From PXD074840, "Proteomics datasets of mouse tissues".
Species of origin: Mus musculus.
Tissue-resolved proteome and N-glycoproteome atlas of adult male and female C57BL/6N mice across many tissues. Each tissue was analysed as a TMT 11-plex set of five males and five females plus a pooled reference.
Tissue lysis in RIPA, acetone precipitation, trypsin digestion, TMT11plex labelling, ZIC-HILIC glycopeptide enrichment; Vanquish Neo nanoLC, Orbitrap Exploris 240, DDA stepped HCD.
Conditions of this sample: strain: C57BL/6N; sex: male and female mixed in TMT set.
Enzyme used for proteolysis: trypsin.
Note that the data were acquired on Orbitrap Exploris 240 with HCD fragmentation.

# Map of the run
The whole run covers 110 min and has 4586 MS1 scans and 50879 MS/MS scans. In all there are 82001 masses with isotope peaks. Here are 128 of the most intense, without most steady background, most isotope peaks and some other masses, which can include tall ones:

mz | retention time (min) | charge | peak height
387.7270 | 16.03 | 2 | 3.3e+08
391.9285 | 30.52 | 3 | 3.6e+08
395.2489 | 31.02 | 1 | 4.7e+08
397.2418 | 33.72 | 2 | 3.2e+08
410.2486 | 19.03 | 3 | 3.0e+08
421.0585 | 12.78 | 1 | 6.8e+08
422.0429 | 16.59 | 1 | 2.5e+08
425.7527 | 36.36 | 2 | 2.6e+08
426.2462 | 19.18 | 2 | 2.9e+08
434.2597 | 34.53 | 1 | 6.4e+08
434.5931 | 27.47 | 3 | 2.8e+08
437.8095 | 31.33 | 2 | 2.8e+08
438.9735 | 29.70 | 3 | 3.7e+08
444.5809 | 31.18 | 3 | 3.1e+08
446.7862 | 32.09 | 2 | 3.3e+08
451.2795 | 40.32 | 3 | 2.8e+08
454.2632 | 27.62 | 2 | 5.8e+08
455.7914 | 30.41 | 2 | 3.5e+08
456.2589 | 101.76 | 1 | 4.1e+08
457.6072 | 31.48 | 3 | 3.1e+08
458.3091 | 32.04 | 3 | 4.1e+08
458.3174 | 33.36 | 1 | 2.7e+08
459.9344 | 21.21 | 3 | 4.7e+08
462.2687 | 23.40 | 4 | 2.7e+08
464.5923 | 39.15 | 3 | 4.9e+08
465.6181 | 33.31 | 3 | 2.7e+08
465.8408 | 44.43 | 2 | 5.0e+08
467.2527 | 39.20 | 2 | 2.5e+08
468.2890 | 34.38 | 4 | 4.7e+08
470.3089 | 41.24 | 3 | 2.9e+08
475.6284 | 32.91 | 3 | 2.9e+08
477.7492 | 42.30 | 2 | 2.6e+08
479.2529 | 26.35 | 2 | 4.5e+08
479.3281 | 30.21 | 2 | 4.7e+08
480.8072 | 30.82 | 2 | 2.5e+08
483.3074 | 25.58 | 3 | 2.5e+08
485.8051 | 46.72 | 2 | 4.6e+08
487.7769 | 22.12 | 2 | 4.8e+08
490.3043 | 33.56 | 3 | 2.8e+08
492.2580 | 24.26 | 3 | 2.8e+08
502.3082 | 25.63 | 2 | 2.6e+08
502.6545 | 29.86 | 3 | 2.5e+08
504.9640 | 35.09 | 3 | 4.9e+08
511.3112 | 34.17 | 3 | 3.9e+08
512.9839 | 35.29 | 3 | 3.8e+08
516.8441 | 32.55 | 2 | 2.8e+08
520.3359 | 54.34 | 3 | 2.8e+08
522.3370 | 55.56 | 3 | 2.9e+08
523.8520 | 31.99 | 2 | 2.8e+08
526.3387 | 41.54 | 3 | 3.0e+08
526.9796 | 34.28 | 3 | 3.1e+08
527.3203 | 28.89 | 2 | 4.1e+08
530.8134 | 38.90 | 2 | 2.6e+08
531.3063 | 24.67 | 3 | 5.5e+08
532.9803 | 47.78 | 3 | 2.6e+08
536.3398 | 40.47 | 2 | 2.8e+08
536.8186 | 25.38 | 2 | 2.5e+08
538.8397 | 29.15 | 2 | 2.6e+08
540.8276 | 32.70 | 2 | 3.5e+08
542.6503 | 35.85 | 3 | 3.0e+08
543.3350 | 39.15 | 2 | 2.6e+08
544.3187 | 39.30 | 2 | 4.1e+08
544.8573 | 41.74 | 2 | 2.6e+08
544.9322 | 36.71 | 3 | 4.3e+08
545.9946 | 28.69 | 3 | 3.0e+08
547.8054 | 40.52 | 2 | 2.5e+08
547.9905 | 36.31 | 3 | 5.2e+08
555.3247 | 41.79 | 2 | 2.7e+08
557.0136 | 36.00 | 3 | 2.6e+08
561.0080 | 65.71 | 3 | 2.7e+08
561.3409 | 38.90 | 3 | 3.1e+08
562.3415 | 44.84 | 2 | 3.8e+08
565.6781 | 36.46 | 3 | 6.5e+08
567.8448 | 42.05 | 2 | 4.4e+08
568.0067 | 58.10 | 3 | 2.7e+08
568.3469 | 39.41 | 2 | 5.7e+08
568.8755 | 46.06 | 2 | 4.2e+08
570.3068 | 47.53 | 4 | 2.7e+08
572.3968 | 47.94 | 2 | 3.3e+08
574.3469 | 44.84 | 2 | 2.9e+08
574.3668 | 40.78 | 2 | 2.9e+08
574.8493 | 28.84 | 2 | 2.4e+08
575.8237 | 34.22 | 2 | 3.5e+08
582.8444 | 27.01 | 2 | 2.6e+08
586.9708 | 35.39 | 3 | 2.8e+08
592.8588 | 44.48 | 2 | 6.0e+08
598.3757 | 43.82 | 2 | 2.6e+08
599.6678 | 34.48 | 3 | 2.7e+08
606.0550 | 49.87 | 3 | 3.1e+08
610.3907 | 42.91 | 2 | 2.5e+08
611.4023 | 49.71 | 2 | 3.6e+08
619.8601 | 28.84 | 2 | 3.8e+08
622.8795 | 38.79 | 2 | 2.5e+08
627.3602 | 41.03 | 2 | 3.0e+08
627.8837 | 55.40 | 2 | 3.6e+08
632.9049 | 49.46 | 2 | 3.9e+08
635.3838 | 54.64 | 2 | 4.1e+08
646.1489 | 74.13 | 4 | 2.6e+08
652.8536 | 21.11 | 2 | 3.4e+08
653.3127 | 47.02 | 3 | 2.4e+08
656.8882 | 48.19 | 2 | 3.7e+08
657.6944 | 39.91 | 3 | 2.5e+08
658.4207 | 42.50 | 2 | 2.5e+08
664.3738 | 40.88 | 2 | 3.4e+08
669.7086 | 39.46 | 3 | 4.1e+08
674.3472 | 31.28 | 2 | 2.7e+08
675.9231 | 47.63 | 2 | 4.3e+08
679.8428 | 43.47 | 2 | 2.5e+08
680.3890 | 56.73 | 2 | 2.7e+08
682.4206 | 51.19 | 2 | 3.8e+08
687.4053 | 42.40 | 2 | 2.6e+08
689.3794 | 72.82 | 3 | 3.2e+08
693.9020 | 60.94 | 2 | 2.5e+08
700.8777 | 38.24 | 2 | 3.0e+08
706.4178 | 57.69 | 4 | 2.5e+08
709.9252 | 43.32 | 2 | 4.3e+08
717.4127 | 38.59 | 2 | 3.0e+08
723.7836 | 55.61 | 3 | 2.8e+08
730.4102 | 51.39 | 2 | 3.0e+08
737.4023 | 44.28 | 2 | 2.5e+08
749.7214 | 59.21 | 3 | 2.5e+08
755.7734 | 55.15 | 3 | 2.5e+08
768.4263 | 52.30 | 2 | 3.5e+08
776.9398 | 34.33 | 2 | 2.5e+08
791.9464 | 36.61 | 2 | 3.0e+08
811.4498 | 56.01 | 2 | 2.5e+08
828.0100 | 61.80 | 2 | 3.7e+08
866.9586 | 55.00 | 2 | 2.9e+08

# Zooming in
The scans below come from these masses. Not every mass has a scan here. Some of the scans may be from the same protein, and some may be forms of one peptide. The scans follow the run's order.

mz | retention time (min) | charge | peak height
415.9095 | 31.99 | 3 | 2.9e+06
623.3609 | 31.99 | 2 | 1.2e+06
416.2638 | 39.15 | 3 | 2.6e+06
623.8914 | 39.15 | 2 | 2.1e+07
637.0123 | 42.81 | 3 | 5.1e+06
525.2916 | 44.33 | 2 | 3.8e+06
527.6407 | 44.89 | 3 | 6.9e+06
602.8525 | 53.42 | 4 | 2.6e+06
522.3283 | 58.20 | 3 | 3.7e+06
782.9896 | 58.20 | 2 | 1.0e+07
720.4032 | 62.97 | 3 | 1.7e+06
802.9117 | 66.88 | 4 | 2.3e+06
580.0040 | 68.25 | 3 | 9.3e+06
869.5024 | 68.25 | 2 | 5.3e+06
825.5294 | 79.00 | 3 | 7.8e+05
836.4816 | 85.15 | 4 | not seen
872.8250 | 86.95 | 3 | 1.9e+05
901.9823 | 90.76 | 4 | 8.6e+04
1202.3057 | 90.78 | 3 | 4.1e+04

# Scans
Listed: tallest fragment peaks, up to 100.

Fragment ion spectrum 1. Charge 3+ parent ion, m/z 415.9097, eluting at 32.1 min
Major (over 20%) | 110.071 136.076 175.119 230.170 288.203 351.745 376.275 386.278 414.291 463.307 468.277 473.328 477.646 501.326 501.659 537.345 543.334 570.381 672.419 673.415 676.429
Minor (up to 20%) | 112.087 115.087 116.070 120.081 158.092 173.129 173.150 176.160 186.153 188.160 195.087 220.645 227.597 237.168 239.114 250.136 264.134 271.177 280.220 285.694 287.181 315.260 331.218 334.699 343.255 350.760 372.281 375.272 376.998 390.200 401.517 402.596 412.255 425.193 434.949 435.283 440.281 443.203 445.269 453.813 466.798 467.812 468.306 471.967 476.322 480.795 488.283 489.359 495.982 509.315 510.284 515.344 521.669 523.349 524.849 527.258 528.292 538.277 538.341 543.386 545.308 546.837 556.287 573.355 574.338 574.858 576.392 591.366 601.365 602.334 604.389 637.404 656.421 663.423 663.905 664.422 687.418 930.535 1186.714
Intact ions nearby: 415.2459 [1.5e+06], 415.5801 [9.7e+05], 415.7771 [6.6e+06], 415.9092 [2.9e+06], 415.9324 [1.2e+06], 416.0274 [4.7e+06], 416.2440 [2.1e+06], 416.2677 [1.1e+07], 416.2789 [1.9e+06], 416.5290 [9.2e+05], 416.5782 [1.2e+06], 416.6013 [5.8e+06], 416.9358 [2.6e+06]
Rank 1: HTFGLVQSK[TMT6plex]
Confidence: very high, 99%
Protein: Transmembrane protein 205 (Tmem205, Q91XE8)
Fragment assignments: {"110.071": "imm. H", "120.081": "imm. F", "230.170": "intact tag", "239.114": "b2", "287.181": "y3-H2O++", "376.275": "y1", "425.193": "b4-H2O", "443.203": "b4", "463.307": "y2", "528.292": "a5", "538.277": "b5-H2O", "556.287": "b5", "573.355": "y3-H2O", "574.338": "y3-NH3", "591.366": "y3", "672.419": "y4-H2O"}

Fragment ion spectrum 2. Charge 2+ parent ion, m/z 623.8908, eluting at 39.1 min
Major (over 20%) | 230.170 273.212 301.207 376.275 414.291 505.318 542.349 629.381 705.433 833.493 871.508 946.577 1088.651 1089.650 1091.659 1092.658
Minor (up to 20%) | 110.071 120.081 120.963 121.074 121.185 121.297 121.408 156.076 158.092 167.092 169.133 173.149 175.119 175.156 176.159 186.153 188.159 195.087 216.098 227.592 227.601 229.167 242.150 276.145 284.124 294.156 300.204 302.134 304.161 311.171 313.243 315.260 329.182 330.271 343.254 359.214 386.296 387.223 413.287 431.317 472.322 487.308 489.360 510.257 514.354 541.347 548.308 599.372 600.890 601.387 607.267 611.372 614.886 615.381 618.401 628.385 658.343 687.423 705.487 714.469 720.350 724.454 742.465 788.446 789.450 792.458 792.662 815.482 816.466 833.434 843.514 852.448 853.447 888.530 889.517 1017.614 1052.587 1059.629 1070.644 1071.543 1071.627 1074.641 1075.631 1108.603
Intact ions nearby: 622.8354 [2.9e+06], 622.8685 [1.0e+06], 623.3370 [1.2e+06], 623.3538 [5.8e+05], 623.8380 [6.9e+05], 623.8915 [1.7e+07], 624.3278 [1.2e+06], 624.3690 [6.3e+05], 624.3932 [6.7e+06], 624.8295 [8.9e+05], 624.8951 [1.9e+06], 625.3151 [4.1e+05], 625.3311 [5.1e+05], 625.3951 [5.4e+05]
Rank 1: [TMT6plex]-ALQSIEK[TMT6plex]
Confidence: very high, 99%
Protein: Transmembrane protein 205 (Tmem205, Q91XE8)
Fragment assignments: {"216.098": "internal-QS", "230.170": "intact tag", "242.150": "internal-LQ", "273.212": "a1", "301.207": "b1", "311.171": "internal-LQS-H2O", "329.182": "internal-LQS", "376.275": "y1", "386.296": "a2", "414.291": "b2", "487.308": "y2-H2O", "505.318": "y2", "514.354": "a3", "542.349": "b3", "601.387": "a4", "611.372": "b4-H2O", "614.886": "precursor-H2O++", "615.381": "precursor-NH3++", "618.401": "y3", "629.381": "b4", "687.423": "y4-H2O", "705.433": "y4", "714.469": "a5", "724.454": "b5-H2O", "742.465": "b5", "815.482": "y5-H2O", "816.466": "y5-NH3", "833.493": "y5", "843.514": "a6", "871.508": "b6", "946.577": "y6"}

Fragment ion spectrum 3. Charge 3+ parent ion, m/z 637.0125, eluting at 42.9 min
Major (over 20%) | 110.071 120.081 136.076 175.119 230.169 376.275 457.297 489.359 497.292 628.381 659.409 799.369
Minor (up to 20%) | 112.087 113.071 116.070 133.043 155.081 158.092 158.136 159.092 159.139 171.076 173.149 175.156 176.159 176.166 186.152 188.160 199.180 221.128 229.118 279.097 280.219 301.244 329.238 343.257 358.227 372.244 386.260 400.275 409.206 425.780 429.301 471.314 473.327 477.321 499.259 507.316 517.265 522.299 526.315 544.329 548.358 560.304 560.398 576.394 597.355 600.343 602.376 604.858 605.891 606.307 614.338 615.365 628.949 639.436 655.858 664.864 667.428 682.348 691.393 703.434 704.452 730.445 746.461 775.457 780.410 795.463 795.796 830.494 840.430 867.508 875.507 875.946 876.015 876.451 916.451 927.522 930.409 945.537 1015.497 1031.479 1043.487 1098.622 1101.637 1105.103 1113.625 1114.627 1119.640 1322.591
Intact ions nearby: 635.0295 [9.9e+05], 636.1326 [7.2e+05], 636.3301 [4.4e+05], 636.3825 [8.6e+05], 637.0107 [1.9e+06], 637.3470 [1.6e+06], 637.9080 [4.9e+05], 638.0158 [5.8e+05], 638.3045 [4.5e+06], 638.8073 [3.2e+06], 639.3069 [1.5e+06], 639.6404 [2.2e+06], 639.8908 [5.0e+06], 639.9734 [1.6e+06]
Rank 1: [TMT6plex]-K[TMT6plex]QYDSFTFTASR
Confidence: very high, 99%
Protein: Transmembrane emp24 domain-containing protein 7 (Tmed7, D3YZZ5)
Fragment assignments: {"112.087": "imm. R-NH3", "120.081": "imm. F", "136.076": "imm. Y", "158.092": "y1-NH3", "175.119": "y1", "230.169": "intact tag", "497.292": "b4++", "614.338": "b6++", "655.858": "b7-H2O++", "664.864": "b7++", "682.348": "y6", "780.410": "b9-NH3++", "916.451": "y8", "1031.479": "y9", "1322.591": "y11"}

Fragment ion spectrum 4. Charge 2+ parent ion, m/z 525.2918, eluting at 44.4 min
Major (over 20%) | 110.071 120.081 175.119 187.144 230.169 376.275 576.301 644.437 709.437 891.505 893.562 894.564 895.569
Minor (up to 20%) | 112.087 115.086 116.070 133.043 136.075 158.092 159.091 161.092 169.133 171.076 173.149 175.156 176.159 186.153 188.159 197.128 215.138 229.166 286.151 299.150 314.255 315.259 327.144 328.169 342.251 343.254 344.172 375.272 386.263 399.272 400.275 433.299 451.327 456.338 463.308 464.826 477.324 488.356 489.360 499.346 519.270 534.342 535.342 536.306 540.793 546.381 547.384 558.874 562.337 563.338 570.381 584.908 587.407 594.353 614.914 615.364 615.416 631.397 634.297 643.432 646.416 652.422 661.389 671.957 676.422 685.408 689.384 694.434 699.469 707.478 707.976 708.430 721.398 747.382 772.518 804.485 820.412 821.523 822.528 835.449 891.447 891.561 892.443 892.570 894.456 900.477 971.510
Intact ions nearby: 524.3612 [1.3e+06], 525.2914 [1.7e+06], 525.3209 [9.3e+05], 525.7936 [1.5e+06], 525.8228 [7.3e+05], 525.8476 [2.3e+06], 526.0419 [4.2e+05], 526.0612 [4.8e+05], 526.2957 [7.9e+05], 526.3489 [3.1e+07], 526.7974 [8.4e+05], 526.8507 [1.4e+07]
Rank 1: [TMT6plex]-GMTGIWR
Confidence: high, 90%
Protein: Chloride intracellular channel protein 4 (Clic4, Q9QYB1)
Fragment assignments: {"112.087": "imm. R-NH3", "158.092": "y1-NH3", "159.091": "imm. W", "175.119": "y1", "230.169": "intact tag", "344.172": "y2-NH3", "519.270": "b3", "576.301": "b4", "661.389": "a5", "689.384": "b5"}

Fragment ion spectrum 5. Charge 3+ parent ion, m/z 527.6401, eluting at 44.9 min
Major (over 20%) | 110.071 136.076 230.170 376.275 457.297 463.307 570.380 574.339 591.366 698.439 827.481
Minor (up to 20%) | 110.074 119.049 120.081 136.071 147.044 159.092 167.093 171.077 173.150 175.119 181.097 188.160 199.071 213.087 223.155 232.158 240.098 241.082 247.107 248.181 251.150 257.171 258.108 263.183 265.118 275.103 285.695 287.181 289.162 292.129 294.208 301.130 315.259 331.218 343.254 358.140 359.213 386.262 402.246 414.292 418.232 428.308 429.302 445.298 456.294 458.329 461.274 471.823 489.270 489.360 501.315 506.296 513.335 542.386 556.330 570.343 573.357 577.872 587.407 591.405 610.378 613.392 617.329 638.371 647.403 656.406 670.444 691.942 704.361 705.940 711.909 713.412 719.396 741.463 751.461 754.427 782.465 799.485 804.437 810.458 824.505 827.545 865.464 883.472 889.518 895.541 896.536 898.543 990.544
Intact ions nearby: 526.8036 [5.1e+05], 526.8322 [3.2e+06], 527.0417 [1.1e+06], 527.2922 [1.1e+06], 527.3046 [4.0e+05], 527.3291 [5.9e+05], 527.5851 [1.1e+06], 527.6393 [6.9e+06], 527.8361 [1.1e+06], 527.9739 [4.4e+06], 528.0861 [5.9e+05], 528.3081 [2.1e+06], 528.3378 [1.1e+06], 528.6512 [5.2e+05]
Rank 1: [TMT6plex]-LNLQEYQSK[TMT6plex]
Confidence: very high, 99%
Protein: Succinate--CoA ligase [GDP-forming] subunit beta, mitochondrial (Suclg2, Q9Z2I8)
Fragment assignments: {"136.076": "imm. Y", "230.170": "intact tag", "232.158": "y2++", "240.098": "internal-QE-H2O", "258.108": "internal-QE", "287.181": "y3-H2O++", "292.129": "internal-YQ", "315.259": "a1", "343.254": "b1", "376.275": "y1", "429.302": "a2", "445.298": "y2-H2O", "457.297": "b2", "463.307": "y2", "542.386": "a3", "570.380": "b3", "573.357": "y3-H2O", "574.339": "y3-NH3", "591.366": "y3", "670.444": "a4", "698.439": "b4", "754.427": "y4", "799.485": "a5", "810.458": "b5-NH3", "827.481": "b5", "865.464": "y5-H2O", "883.472": "y5", "990.544": "b6"}

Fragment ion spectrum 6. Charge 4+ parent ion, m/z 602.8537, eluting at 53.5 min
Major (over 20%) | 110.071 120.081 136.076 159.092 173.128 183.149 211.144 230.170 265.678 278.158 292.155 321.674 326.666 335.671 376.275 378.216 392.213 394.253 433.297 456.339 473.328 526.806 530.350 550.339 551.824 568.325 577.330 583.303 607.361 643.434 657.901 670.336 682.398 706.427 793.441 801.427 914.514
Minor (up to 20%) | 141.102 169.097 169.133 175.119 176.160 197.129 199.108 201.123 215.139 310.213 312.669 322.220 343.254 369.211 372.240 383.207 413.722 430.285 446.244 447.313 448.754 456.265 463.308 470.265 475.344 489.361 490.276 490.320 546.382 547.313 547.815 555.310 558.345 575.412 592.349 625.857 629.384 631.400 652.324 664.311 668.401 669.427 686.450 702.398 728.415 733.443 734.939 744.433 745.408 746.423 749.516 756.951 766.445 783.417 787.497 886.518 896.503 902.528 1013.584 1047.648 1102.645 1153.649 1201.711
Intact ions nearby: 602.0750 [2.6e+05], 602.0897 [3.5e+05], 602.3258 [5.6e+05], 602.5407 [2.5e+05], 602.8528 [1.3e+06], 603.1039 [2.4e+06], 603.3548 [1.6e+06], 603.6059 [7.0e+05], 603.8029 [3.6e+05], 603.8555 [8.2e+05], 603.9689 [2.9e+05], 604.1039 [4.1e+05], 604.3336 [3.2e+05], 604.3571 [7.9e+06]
Rank 1: [TMT6plex]-RESHSILTPLVSLDTPGK[TMT6plex]
Confidence: very high, 99%
Protein: Glyoxalase domain-containing protein 4 (Glod4, Q9CPV4)
Fragment assignments: {"110.071": "imm. H", "230.170": "intact tag", "265.678": "y3++", "310.213": "internal-PLV", "376.275": "y1", "413.722": "b5++", "433.297": "y2", "470.265": "b6++", "526.806": "b7++", "530.350": "y3", "568.325": "b8-H2O++", "577.330": "b8++", "625.857": "b9++", "631.400": "y4", "682.398": "b10++", "728.415": "y5-H2O", "746.423": "y5", "766.445": "b12-H2O++", "1153.649": "b8"}
Probable second peptide in the scan: [TMT6plex]-SIQADGLVWGSSK[TMT6plex]/3 at m/z 602.68, with b2 430.285, y2 463.308, y3 550.339, b3 558.345, y4 607.361, b4 629.384, y5 793.441, b6 801.427, b7 914.514, b8 1013.584

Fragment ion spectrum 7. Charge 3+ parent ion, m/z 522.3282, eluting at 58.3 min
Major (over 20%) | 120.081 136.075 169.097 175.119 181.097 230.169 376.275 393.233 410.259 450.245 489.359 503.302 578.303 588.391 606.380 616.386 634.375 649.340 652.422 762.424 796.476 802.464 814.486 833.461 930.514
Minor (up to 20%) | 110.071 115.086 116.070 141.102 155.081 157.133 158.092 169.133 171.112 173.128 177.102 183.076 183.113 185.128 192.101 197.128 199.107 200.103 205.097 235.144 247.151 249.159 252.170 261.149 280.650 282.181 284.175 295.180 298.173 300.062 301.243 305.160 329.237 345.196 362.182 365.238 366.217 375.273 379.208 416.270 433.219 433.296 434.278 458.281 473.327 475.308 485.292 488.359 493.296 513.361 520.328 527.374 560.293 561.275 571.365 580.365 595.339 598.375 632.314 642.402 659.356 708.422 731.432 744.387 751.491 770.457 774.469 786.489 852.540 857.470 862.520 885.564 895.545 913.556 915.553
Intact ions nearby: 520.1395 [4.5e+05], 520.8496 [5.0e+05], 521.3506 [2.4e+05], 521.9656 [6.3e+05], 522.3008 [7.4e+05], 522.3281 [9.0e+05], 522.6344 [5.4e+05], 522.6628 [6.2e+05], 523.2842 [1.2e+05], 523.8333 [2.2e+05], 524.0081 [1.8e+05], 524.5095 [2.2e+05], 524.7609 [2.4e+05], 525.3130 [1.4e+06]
Rank 1: [TMT6plex]-VSSLPTVYLK[TMT6plex]
Confidence: very high, 99%
Protein: Cathepsin D (Ctsd, P18242)
Fragment assignments: {"136.075": "imm. Y", "230.169": "intact tag", "298.173": "internal-SLP", "301.243": "a1", "329.237": "b1", "376.275": "y1", "416.270": "b2", "485.292": "b3-H2O", "489.359": "y2", "503.302": "b3", "588.391": "a4", "598.375": "b4-H2O", "616.386": "b4", "652.422": "y3", "751.491": "y4", "786.489": "a6", "796.476": "b6-H2O", "814.486": "b6", "852.540": "y5", "885.564": "a7", "895.545": "b7-H2O", "913.556": "b7"}
Probable second peptide in the scan: [TMT6plex]-YQIPALAQAGFR/3 at m/z 521.97, with y1 175.119, y3 379.208, y4 450.245, y5 578.303, b3 634.375, y6 649.340, b4 731.432, y7 762.424, b5 802.464, y8 833.461, b6 915.553, y9 930.514

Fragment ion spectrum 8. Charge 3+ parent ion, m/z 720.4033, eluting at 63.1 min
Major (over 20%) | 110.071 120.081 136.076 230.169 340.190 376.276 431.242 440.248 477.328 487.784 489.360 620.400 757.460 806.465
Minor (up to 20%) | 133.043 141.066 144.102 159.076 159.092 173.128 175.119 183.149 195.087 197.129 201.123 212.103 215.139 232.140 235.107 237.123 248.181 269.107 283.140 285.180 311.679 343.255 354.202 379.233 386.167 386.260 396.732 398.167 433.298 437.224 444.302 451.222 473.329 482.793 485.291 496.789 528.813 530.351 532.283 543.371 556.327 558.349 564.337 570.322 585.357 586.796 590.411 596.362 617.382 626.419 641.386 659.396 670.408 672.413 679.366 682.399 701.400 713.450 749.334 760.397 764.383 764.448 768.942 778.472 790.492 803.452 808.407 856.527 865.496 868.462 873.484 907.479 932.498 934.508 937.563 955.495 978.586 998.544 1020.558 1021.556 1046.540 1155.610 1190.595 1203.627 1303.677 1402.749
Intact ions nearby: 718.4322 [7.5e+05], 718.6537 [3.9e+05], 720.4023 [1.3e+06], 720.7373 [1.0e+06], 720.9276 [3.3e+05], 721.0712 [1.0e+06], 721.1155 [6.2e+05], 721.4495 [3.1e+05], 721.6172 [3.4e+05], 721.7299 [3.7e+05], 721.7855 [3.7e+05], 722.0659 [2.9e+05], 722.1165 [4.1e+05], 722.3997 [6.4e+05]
Rank 1: [TMT6plex]-TIVEMENSGLVHMLK[TMT6plex]
Confidence: very high, 99%
Protein: Cullin-3 (Cul3, Q9JLV5)
Fragment assignments: {"110.071": "imm. H", "230.169": "intact tag", "376.276": "y1", "379.233": "y4++", "444.302": "b2", "489.360": "y2", "543.371": "b3", "620.400": "y3", "672.413": "b4", "757.460": "y4", "803.452": "b5", "856.527": "y5", "932.498": "b6", "1046.540": "b7", "1190.595": "b9", "1303.677": "b10", "1402.749": "b11"}
Probable second peptide in the scan: [TMT6plex]-TC[Carbamidomethyl]EEHQLC[Carbamidomethyl]VVAVLPHILDTGAAGR/4 at m/z 719.62, with y1 175.119, y2 232.140, y6 532.283, b4 749.334, y8 760.397, y9 873.484

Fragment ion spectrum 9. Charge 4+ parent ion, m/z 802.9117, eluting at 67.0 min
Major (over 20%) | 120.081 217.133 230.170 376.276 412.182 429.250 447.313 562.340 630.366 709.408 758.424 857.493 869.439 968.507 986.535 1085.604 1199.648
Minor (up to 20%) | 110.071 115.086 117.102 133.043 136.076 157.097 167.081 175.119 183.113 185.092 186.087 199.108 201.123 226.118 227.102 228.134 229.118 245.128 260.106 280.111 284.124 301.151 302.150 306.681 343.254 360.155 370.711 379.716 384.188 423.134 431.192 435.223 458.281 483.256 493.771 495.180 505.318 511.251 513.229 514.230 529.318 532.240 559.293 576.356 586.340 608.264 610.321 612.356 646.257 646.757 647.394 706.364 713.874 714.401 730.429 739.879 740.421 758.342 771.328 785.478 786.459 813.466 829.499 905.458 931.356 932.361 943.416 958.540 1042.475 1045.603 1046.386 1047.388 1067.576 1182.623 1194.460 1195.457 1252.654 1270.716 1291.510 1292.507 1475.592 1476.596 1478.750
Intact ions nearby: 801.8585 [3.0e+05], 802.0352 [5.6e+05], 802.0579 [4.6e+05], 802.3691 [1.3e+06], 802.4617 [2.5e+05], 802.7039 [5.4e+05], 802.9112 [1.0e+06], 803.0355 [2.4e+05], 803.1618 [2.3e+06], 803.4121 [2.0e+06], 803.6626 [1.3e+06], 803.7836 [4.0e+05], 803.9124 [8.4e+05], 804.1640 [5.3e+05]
Rank 1: [TMT6plex]-IDATQVEVNPFGETPEGQVVC[Carbamidomethyl]FDAK[TMT6plex]
Confidence: very high, 99%
Protein: Succinate--CoA ligase [GDP-forming] subunit beta, mitochondrial (Suclg2, Q9Z2I8)
Fragment assignments: {"120.081": "imm. F", "133.043": "imm. C(cam)", "186.087": "internal-GQ", "199.108": "internal-TP", "201.123": "internal-VE-CO", "217.133": "internal-PF-CO", "227.102": "internal-PE", "228.134": "internal-QV", "229.118": "internal-VE", "230.170": "intact tag", "245.128": "internal-PF", "260.106": "internal-VC[Carbamidomethyl]", "284.124": "internal-PEG", "301.151": "internal-ATQ", "302.150": "internal-PFG", "343.254": "b1", "376.276": "y1", "412.182": "internal-PEGQ", "423.134": "internal-C[Carbamidomethyl]FD", "431.192": "internal-PFGE", "435.223": "y5++", "447.313": "y2", "458.281": "b2", "511.251": "internal-PEGQV", "529.318": "b3", "532.240": "internal-PFGET", "562.340": "y3", "610.321": "internal-PEGQVV", "612.356": "b4-H2O", "630.366": "b4", "709.408": "y4", "730.429": "a5", "739.879": "y11++", "758.424": "b5", "829.499": "a6", "857.493": "b6", "869.439": "y5", "958.540": "a7", "968.507": "y6", "986.535": "b7", "1067.576": "y7", "1085.604": "b8", "1182.623": "b9-NH3", "1199.648": "b9", "1252.654": "y9", "1478.750": "y11"}
Probable second peptide in the scan: [TMT6plex]-VQEAGVPQTPQPLTDAFLLR/3 at m/z 803.78, with y1 175.119, b3 586.340, b5 714.401, b6 813.466, y9 1045.603, y11 1270.716

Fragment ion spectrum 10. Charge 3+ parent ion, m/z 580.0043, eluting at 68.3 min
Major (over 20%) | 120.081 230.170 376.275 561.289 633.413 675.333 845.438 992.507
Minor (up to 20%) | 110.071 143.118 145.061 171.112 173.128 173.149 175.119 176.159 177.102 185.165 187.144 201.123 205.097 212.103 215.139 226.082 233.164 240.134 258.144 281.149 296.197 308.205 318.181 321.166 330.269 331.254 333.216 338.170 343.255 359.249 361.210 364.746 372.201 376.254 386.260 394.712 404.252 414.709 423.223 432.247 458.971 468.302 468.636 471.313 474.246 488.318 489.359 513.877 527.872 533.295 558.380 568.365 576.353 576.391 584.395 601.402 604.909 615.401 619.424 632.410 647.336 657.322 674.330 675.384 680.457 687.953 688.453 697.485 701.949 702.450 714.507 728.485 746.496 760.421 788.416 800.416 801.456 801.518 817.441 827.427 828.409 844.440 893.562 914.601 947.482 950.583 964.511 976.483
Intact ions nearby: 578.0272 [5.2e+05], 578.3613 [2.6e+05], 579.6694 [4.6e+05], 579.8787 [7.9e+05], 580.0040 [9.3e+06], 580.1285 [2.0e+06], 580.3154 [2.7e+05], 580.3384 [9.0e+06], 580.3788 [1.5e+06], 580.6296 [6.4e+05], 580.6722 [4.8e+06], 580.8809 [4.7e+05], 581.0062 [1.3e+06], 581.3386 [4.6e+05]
Rank 1: [TMT6plex]-MAENLGFLGSLK[TMT6plex]
Confidence: very high, 99%
Protein: Succinate--CoA ligase [GDP-forming] subunit beta, mitochondrial (Suclg2, Q9Z2I8)
Fragment assignments: {"120.081": "imm. F", "143.118": "internal-LG-CO", "145.061": "internal-GS", "171.112": "internal-LG", "173.128": "internal-SL-CO", "177.102": "internal-GF-CO", "201.123": "internal-SL", "205.097": "internal-GF", "230.170": "intact tag", "240.134": "internal-LGS-H2O", "258.144": "internal-LGS", "308.205": "y4-H2O++", "318.181": "internal-LGF", "333.216": "a1", "359.249": "y1-NH3", "361.210": "b1", "364.746": "y5-H2O++", "376.275": "y1", "404.252": "a2", "432.247": "b2", "489.359": "y2", "533.295": "a3", "558.380": "y3-H2O", "561.289": "b3", "576.391": "y3", "615.401": "y4-H2O", "633.413": "y4", "647.336": "a4", "657.322": "b4-H2O", "675.333": "b4", "728.485": "y5-H2O", "746.496": "y5", "760.421": "a5", "788.416": "b5", "817.441": "a6", "827.427": "b6-H2O", "828.409": "b6-NH3", "845.438": "b6", "893.562": "y6", "950.583": "y7", "964.511": "a7", "992.507": "b7"}
Probable second peptide in the scan: [TMT6plex]-LAGLLK[TMT6plex]PGGHLVTLVTLR/4 at m/z 579.88, with y1 175.119, b3 471.313, y4 488.318, b4 584.395, y5 601.402, b5 697.485, y6 702.450, y7 801.518, y8 914.601

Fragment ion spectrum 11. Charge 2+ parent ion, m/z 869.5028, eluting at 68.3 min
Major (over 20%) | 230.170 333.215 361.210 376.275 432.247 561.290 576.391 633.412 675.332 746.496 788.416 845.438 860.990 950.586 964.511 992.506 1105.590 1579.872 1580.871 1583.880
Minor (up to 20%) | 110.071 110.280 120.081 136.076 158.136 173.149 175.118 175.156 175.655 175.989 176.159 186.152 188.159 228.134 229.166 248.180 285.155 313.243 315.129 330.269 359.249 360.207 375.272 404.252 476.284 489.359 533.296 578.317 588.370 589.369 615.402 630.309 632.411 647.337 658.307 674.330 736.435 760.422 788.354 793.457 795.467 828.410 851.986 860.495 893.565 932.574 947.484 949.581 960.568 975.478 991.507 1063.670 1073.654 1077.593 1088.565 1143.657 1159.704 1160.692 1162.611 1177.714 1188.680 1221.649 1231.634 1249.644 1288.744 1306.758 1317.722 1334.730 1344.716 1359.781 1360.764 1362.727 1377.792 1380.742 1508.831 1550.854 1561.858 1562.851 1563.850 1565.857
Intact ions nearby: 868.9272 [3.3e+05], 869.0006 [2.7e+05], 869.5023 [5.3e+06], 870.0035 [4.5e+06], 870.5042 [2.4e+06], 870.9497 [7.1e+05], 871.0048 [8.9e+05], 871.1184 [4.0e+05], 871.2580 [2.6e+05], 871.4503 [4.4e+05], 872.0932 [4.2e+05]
The same neutral mass as scan 10, in a different charge state and at about the same time. Recurring here: that scan's b7, y1, y2, y3, y4, y5, y6 and y7.
Rank 1: [TMT6plex]-MAENLGFLGSLK[TMT6plex]
Confidence: very high, 99%
Protein: Succinate--CoA ligase [GDP-forming] subunit beta, mitochondrial (Suclg2, Q9Z2I8)
Fragment assignments: {"120.081": "imm. F", "228.134": "internal-NL", "230.170": "intact tag", "285.155": "internal-NLG", "315.129": "internal-AEN", "333.215": "a1", "359.249": "y1-NH3", "361.210": "b1", "376.275": "y1", "404.252": "a2", "432.247": "b2", "489.359": "y2", "533.296": "a3", "561.290": "b3", "576.391": "y3", "615.402": "y4-H2O", "633.412": "y4", "647.337": "a4", "658.307": "b4-NH3", "675.332": "b4", "746.496": "y5", "760.422": "a5", "788.416": "b5", "828.410": "b6-NH3", "845.438": "b6", "860.495": "precursor-H2O++", "860.990": "precursor-NH3++", "893.565": "y6", "932.574": "y7-H2O", "950.586": "y7", "964.511": "a7", "975.478": "b7-NH3", "992.506": "b7", "1063.670": "y8", "1077.593": "a8", "1088.565": "b8-NH3", "1105.590": "b8", "1159.704": "y9-H2O", "1160.692": "y9-NH3", "1162.611": "b9", "1177.714": "y9", "1221.649": "a10", "1231.634": "b10-H2O", "1249.644": "b10", "1288.744": "y10-H2O", "1306.758": "y10", "1334.730": "a11", "1344.716": "b11-H2O", "1359.781": "y11-H2O", "1360.764": "y11-NH3", "1362.727": "b11", "1377.792": "y11"}

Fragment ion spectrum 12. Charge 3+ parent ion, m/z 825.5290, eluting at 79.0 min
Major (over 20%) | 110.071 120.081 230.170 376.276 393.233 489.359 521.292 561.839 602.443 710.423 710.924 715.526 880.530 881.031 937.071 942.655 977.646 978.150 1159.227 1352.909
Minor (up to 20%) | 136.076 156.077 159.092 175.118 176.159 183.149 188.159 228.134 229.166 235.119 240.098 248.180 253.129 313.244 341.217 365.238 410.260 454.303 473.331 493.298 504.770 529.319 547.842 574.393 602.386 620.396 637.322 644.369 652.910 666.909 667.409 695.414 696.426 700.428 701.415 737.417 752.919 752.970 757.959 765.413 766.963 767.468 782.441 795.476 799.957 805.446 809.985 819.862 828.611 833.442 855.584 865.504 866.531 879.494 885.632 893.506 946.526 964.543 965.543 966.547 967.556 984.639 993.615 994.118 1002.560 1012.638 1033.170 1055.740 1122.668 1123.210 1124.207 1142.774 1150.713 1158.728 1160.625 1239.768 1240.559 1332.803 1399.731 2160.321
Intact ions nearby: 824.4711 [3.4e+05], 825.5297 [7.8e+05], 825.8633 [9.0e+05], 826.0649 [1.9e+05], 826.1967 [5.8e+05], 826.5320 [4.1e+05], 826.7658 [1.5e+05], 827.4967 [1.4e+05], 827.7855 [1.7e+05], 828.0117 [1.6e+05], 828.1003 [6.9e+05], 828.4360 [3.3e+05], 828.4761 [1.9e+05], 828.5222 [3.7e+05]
Rank 1: [TMT6plex]-YQPFK[TMT6plex]PLSIGGIIILK[TMT6plex]
Confidence: very high, 99%
Protein: 26S proteasome non-ATPase regulatory subunit 1 (Psmd1, Q3TXS7)
Fragment assignments: {"120.081": "imm. F", "136.076": "imm. Y", "228.134": "internal-IGG", "230.170": "intact tag", "341.217": "internal-IGGI", "365.238": "a1", "376.276": "y1", "393.233": "b1", "489.359": "y2", "493.298": "a2", "521.292": "b2", "561.839": "b5++", "602.386": "internal-PFK[TMT6plex]", "602.443": "y3", "666.909": "b7++", "667.409": "b7++ isotope", "701.415": "b8-H2O++", "710.423": "b8++", "710.924": "b8++ isotope", "715.526": "y4", "737.417": "a4", "757.959": "b9-H2O++", "765.413": "b4", "766.963": "b9++", "795.476": "b10++", "828.611": "y5", "855.584": "y12++", "880.530": "b12++", "881.031": "b12++ isotope", "885.632": "y6", "937.071": "b13++", "942.655": "y7", "977.646": "y14++", "978.150": "y14++ isotope", "993.615": "b14++", "994.118": "b14++ isotope", "1033.170": "y15-NH3++", "1055.740": "y8", "1122.668": "b5", "1142.774": "y9", "1332.803": "b7", "1352.909": "y11"}

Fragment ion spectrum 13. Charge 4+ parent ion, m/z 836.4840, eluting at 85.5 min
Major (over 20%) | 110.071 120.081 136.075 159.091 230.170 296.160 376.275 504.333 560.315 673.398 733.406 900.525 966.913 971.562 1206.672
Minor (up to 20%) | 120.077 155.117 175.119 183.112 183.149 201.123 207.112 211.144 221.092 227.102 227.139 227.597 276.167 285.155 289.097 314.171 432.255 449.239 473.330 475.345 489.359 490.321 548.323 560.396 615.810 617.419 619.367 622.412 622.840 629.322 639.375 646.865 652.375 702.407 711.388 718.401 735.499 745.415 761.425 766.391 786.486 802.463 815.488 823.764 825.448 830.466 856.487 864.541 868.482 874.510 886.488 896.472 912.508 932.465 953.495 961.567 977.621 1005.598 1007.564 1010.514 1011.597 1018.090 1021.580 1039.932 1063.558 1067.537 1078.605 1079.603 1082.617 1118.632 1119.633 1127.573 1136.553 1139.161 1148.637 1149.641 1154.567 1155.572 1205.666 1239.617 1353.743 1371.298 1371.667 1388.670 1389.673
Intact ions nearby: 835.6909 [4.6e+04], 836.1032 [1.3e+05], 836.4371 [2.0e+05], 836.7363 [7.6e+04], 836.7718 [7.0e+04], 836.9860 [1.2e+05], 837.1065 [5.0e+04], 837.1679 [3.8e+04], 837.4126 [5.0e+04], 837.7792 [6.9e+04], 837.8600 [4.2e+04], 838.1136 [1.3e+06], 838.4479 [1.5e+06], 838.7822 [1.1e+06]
Rank 1: [Acetyl]-ALSMPLNGLK[TMT6plex]EEDK[TMT6plex]EPLIELFVK[TMT6plex]
Confidence: high, 90%
Protein: Chloride intracellular channel protein 4 (Clic4, Q9QYB1)
Fragment assignments: {"120.081": "imm. F", "227.139": "b2", "230.170": "intact tag", "285.155": "internal-LNG", "296.160": "b3-H2O", "314.171": "b3", "376.275": "y1", "475.345": "y2", "622.412": "y3", "735.499": "y4", "864.541": "y5", "966.913": "y19+++", "977.621": "y6"}

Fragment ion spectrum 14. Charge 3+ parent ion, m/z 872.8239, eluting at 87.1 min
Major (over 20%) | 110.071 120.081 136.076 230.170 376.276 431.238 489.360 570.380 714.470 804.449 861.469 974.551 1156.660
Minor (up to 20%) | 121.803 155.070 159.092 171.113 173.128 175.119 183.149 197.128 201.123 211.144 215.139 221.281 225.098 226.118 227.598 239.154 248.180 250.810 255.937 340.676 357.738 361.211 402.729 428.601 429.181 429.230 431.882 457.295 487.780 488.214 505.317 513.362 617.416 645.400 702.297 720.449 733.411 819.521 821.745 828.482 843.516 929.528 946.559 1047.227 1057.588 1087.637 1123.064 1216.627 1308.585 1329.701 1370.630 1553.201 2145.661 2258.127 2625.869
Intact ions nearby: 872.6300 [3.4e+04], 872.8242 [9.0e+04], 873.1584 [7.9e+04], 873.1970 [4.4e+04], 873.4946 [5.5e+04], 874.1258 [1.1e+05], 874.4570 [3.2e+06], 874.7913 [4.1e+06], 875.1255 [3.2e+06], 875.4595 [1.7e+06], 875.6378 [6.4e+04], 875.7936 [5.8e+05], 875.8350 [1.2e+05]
Rank 1: [TMT6plex]-MITSAAGIISLLDEEEPQLK[TMT6plex]
Confidence: very high, 99%
Protein: 26S proteasome non-ATPase regulatory subunit 1 (Psmd1, Q3TXS7)
Fragment assignments: {"171.113": "internal-GI", "173.128": "internal-IS-CO", "197.128": "internal-IT-H2O", "201.123": "internal-IS", "215.139": "internal-IT", "226.118": "internal-PQ", "230.170": "intact tag", "357.738": "y4++", "361.211": "b1", "376.276": "y1", "489.360": "y2", "617.416": "y3", "714.470": "y4", "733.411": "b5", "804.449": "b6", "843.516": "y5", "861.469": "b7", "946.559": "a8", "974.551": "b8", "1087.637": "b9", "1156.660": "b10-H2O", "1216.627": "y8", "1329.701": "y9"}

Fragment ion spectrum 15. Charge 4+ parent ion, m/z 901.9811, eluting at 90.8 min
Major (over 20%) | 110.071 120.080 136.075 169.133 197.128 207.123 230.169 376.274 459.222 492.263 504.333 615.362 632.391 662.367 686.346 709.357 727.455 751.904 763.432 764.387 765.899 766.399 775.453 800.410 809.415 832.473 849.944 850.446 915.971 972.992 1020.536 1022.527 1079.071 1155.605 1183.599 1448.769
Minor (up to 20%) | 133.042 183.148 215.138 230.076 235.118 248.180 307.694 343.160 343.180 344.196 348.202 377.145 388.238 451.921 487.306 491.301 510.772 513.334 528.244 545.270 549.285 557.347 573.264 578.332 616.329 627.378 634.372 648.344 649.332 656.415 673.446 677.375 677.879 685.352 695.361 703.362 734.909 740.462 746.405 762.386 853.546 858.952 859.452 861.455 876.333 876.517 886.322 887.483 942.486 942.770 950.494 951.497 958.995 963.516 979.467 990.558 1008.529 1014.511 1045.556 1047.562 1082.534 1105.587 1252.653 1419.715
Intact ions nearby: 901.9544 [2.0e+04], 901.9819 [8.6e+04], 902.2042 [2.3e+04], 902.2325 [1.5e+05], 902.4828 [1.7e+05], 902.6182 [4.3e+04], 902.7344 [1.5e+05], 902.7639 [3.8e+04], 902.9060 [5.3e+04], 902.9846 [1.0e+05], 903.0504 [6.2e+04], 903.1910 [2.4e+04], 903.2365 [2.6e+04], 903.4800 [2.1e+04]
Rank 1: [TMT6plex]-FDGILGMGYPHISVNNVLPVFDNLMQQK[TMT6plex]
Confidence: very high, 99%
Protein: Cathepsin D (Ctsd, P18242)
Fragment assignments: {"110.071": "imm. H", "120.080": "imm. F", "136.075": "imm. Y", "169.133": "internal-PV-CO", "197.128": "internal-PV", "207.123": "internal-PH-CO", "230.076": "internal-DN", "230.169": "intact tag", "235.118": "internal-PH", "343.160": "internal-DNL", "344.196": "internal-PVF", "348.202": "internal-PHI", "376.274": "y1", "377.145": "internal-FDN", "459.222": "internal-PVFD", "487.306": "y2-NH3", "492.263": "b2", "504.333": "y2", "549.285": "b3", "573.264": "internal-PVFDN", "615.362": "y3-NH3", "632.391": "y3", "634.372": "a4", "648.344": "internal-PHISVN", "662.367": "b4", "686.346": "internal-PVFDNL", "709.357": "b11++", "746.405": "y4-NH3", "763.432": "y4", "765.899": "b12++", "766.399": "b12++ isotope", "775.453": "b5", "800.410": "b13-H2O++", "809.415": "b13++", "832.473": "b6", "849.944": "b14-H2O++", "850.446": "b14-H2O++ isotope", "858.952": "b14++", "859.452": "b14++ isotope", "876.517": "y5", "915.971": "b15++", "963.516": "b7", "972.992": "b16++", "990.558": "y6", "1020.536": "b8", "1022.527": "b17++", "1079.071": "b18++", "1105.587": "y7", "1155.605": "a9", "1183.599": "b9", "1252.653": "y8", "1448.769": "y10"}

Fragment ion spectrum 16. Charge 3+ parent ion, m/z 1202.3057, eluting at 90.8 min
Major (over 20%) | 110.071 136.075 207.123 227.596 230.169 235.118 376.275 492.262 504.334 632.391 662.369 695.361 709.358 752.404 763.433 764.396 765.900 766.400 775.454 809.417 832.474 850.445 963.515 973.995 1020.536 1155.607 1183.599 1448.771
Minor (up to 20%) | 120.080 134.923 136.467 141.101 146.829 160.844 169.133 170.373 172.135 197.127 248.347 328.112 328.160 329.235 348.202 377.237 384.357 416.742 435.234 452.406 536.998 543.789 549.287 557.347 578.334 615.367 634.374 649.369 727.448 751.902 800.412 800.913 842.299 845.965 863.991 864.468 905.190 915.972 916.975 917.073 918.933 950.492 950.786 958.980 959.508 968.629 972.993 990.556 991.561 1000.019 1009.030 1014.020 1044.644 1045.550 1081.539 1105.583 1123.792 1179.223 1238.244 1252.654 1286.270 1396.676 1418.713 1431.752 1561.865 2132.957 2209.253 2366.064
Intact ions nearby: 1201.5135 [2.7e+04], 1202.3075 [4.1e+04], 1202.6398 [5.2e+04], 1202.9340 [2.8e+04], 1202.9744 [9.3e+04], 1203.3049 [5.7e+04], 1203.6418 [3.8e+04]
The same neutral mass as scan 15, in a different charge state and at about the same time. Recurring here: that scan's y1, y2, y3, y4, y6, y7, y8 and y10.
Rank 1: [TMT6plex]-FDGILGMGYPHISVNNVLPVFDNLMQQK[TMT6plex]
Confidence: very high, 99%
Protein: Cathepsin D (Ctsd, P18242)
Fragment assignments: {"110.071": "imm. H", "120.080": "imm. F", "136.075": "imm. Y", "169.133": "internal-PV-CO", "197.127": "internal-PV", "207.123": "internal-PH-CO", "230.169": "intact tag", "235.118": "internal-PH", "328.160": "internal-VNN", "348.202": "internal-PHI", "376.275": "y1", "377.237": "b1", "435.234": "internal-PHIS", "492.262": "b2", "504.334": "y2", "549.287": "b3", "615.367": "y3-NH3", "632.391": "y3", "634.374": "a4", "662.369": "b4", "709.358": "b11++", "763.433": "y4", "765.900": "b12++", "766.400": "b12++ isotope", "775.454": "b5", "800.412": "b13-H2O++", "800.913": "b13-H2O++ isotope", "809.417": "b13++", "832.474": "b6", "915.972": "b15++", "963.515": "b7", "972.993": "b16++", "990.556": "y6", "991.561": "y6 isotope", "1014.020": "b17-NH3++", "1020.536": "b8", "1105.583": "y7", "1155.607": "a9", "1183.599": "b9", "1252.654": "y8", "1431.752": "y10-NH3", "1448.771": "y10", "1561.865": "y11"}

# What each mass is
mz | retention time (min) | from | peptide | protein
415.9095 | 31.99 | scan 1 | HTFGLVQSK[TMT6plex] | Tmem205
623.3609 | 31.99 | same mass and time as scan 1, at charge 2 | HTFGLVQSK[TMT6plex] | Tmem205
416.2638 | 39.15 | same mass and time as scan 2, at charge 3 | [TMT6plex]-ALQSIEK[TMT6plex] | Tmem205
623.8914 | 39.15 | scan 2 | [TMT6plex]-ALQSIEK[TMT6plex] | Tmem205
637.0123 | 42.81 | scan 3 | [TMT6plex]-K[TMT6plex]QYDSFTFTASR | Tmed7
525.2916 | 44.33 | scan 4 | [TMT6plex]-GMTGIWR | Clic4
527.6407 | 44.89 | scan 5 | [TMT6plex]-LNLQEYQSK[TMT6plex] | Suclg2
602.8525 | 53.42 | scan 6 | [TMT6plex]-RESHSILTPLVSLDTPGK[TMT6plex] | Glod4
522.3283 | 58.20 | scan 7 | [TMT6plex]-VSSLPTVYLK[TMT6plex] | Ctsd
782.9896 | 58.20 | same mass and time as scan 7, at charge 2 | [TMT6plex]-VSSLPTVYLK[TMT6plex] | Ctsd
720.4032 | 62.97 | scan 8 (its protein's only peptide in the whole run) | [TMT6plex]-TIVEMENSGLVHMLK[TMT6plex] | Cul3 (rests on one peptide)
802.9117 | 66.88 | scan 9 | [TMT6plex]-IDATQVEVNPFGETPEGQVVC[Carbamidomethyl]FDAK[TMT6plex] | Suclg2
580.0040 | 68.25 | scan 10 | [TMT6plex]-MAENLGFLGSLK[TMT6plex] | Suclg2
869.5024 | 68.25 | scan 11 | [TMT6plex]-MAENLGFLGSLK[TMT6plex] | Suclg2
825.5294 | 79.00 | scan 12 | [TMT6plex]-YQPFK[TMT6plex]PLSIGGIIILK[TMT6plex] | Psmd1
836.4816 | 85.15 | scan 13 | [Acetyl]-ALSMPLNGLK[TMT6plex]EEDK[TMT6plex]EPLIELFVK[TMT6plex] | Clic4
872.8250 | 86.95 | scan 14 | [TMT6plex]-MITSAAGIISLLDEEEPQLK[TMT6plex] | Psmd1
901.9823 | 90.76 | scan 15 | [TMT6plex]-FDGILGMGYPHISVNNVLPVFDNLMQQK[TMT6plex] | Ctsd
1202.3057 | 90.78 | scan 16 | [TMT6plex]-FDGILGMGYPHISVNNVLPVFDNLMQQK[TMT6plex] | Ctsd

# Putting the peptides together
- Scans 1 and 2: 2 peptides of Transmembrane protein 205 (Tmem205, Q91XE8). These scans cover residues 44-52 and 116-122 of its 189 residues.
- Scans 4 and 13: 2 peptides of Chloride intracellular channel protein 4 (Clic4, Q9QYB1). These scans cover residues 2-24 and 213-219 of its 253 residues.
- Scans 5, 9, 10 and 11: 3 peptides of Succinate--CoA ligase [GDP-forming] subunit beta, mitochondrial (Suclg2, Q9Z2I8). These scans cover residues 39-47, 208-219 and 236-260 of its 433 residues.
- Scans 7, 15 and 16: 2 peptides of Cathepsin D (Ctsd, P18242). These scans cover residues 193-220 and 330-339 of its 410 residues.
- Scans 12 and 14: 2 peptides of 26S proteasome non-ATPase regulatory subunit 1 (Psmd1, Q3TXS7). These scans cover residues 1-20 and 900-915 of its 953 residues.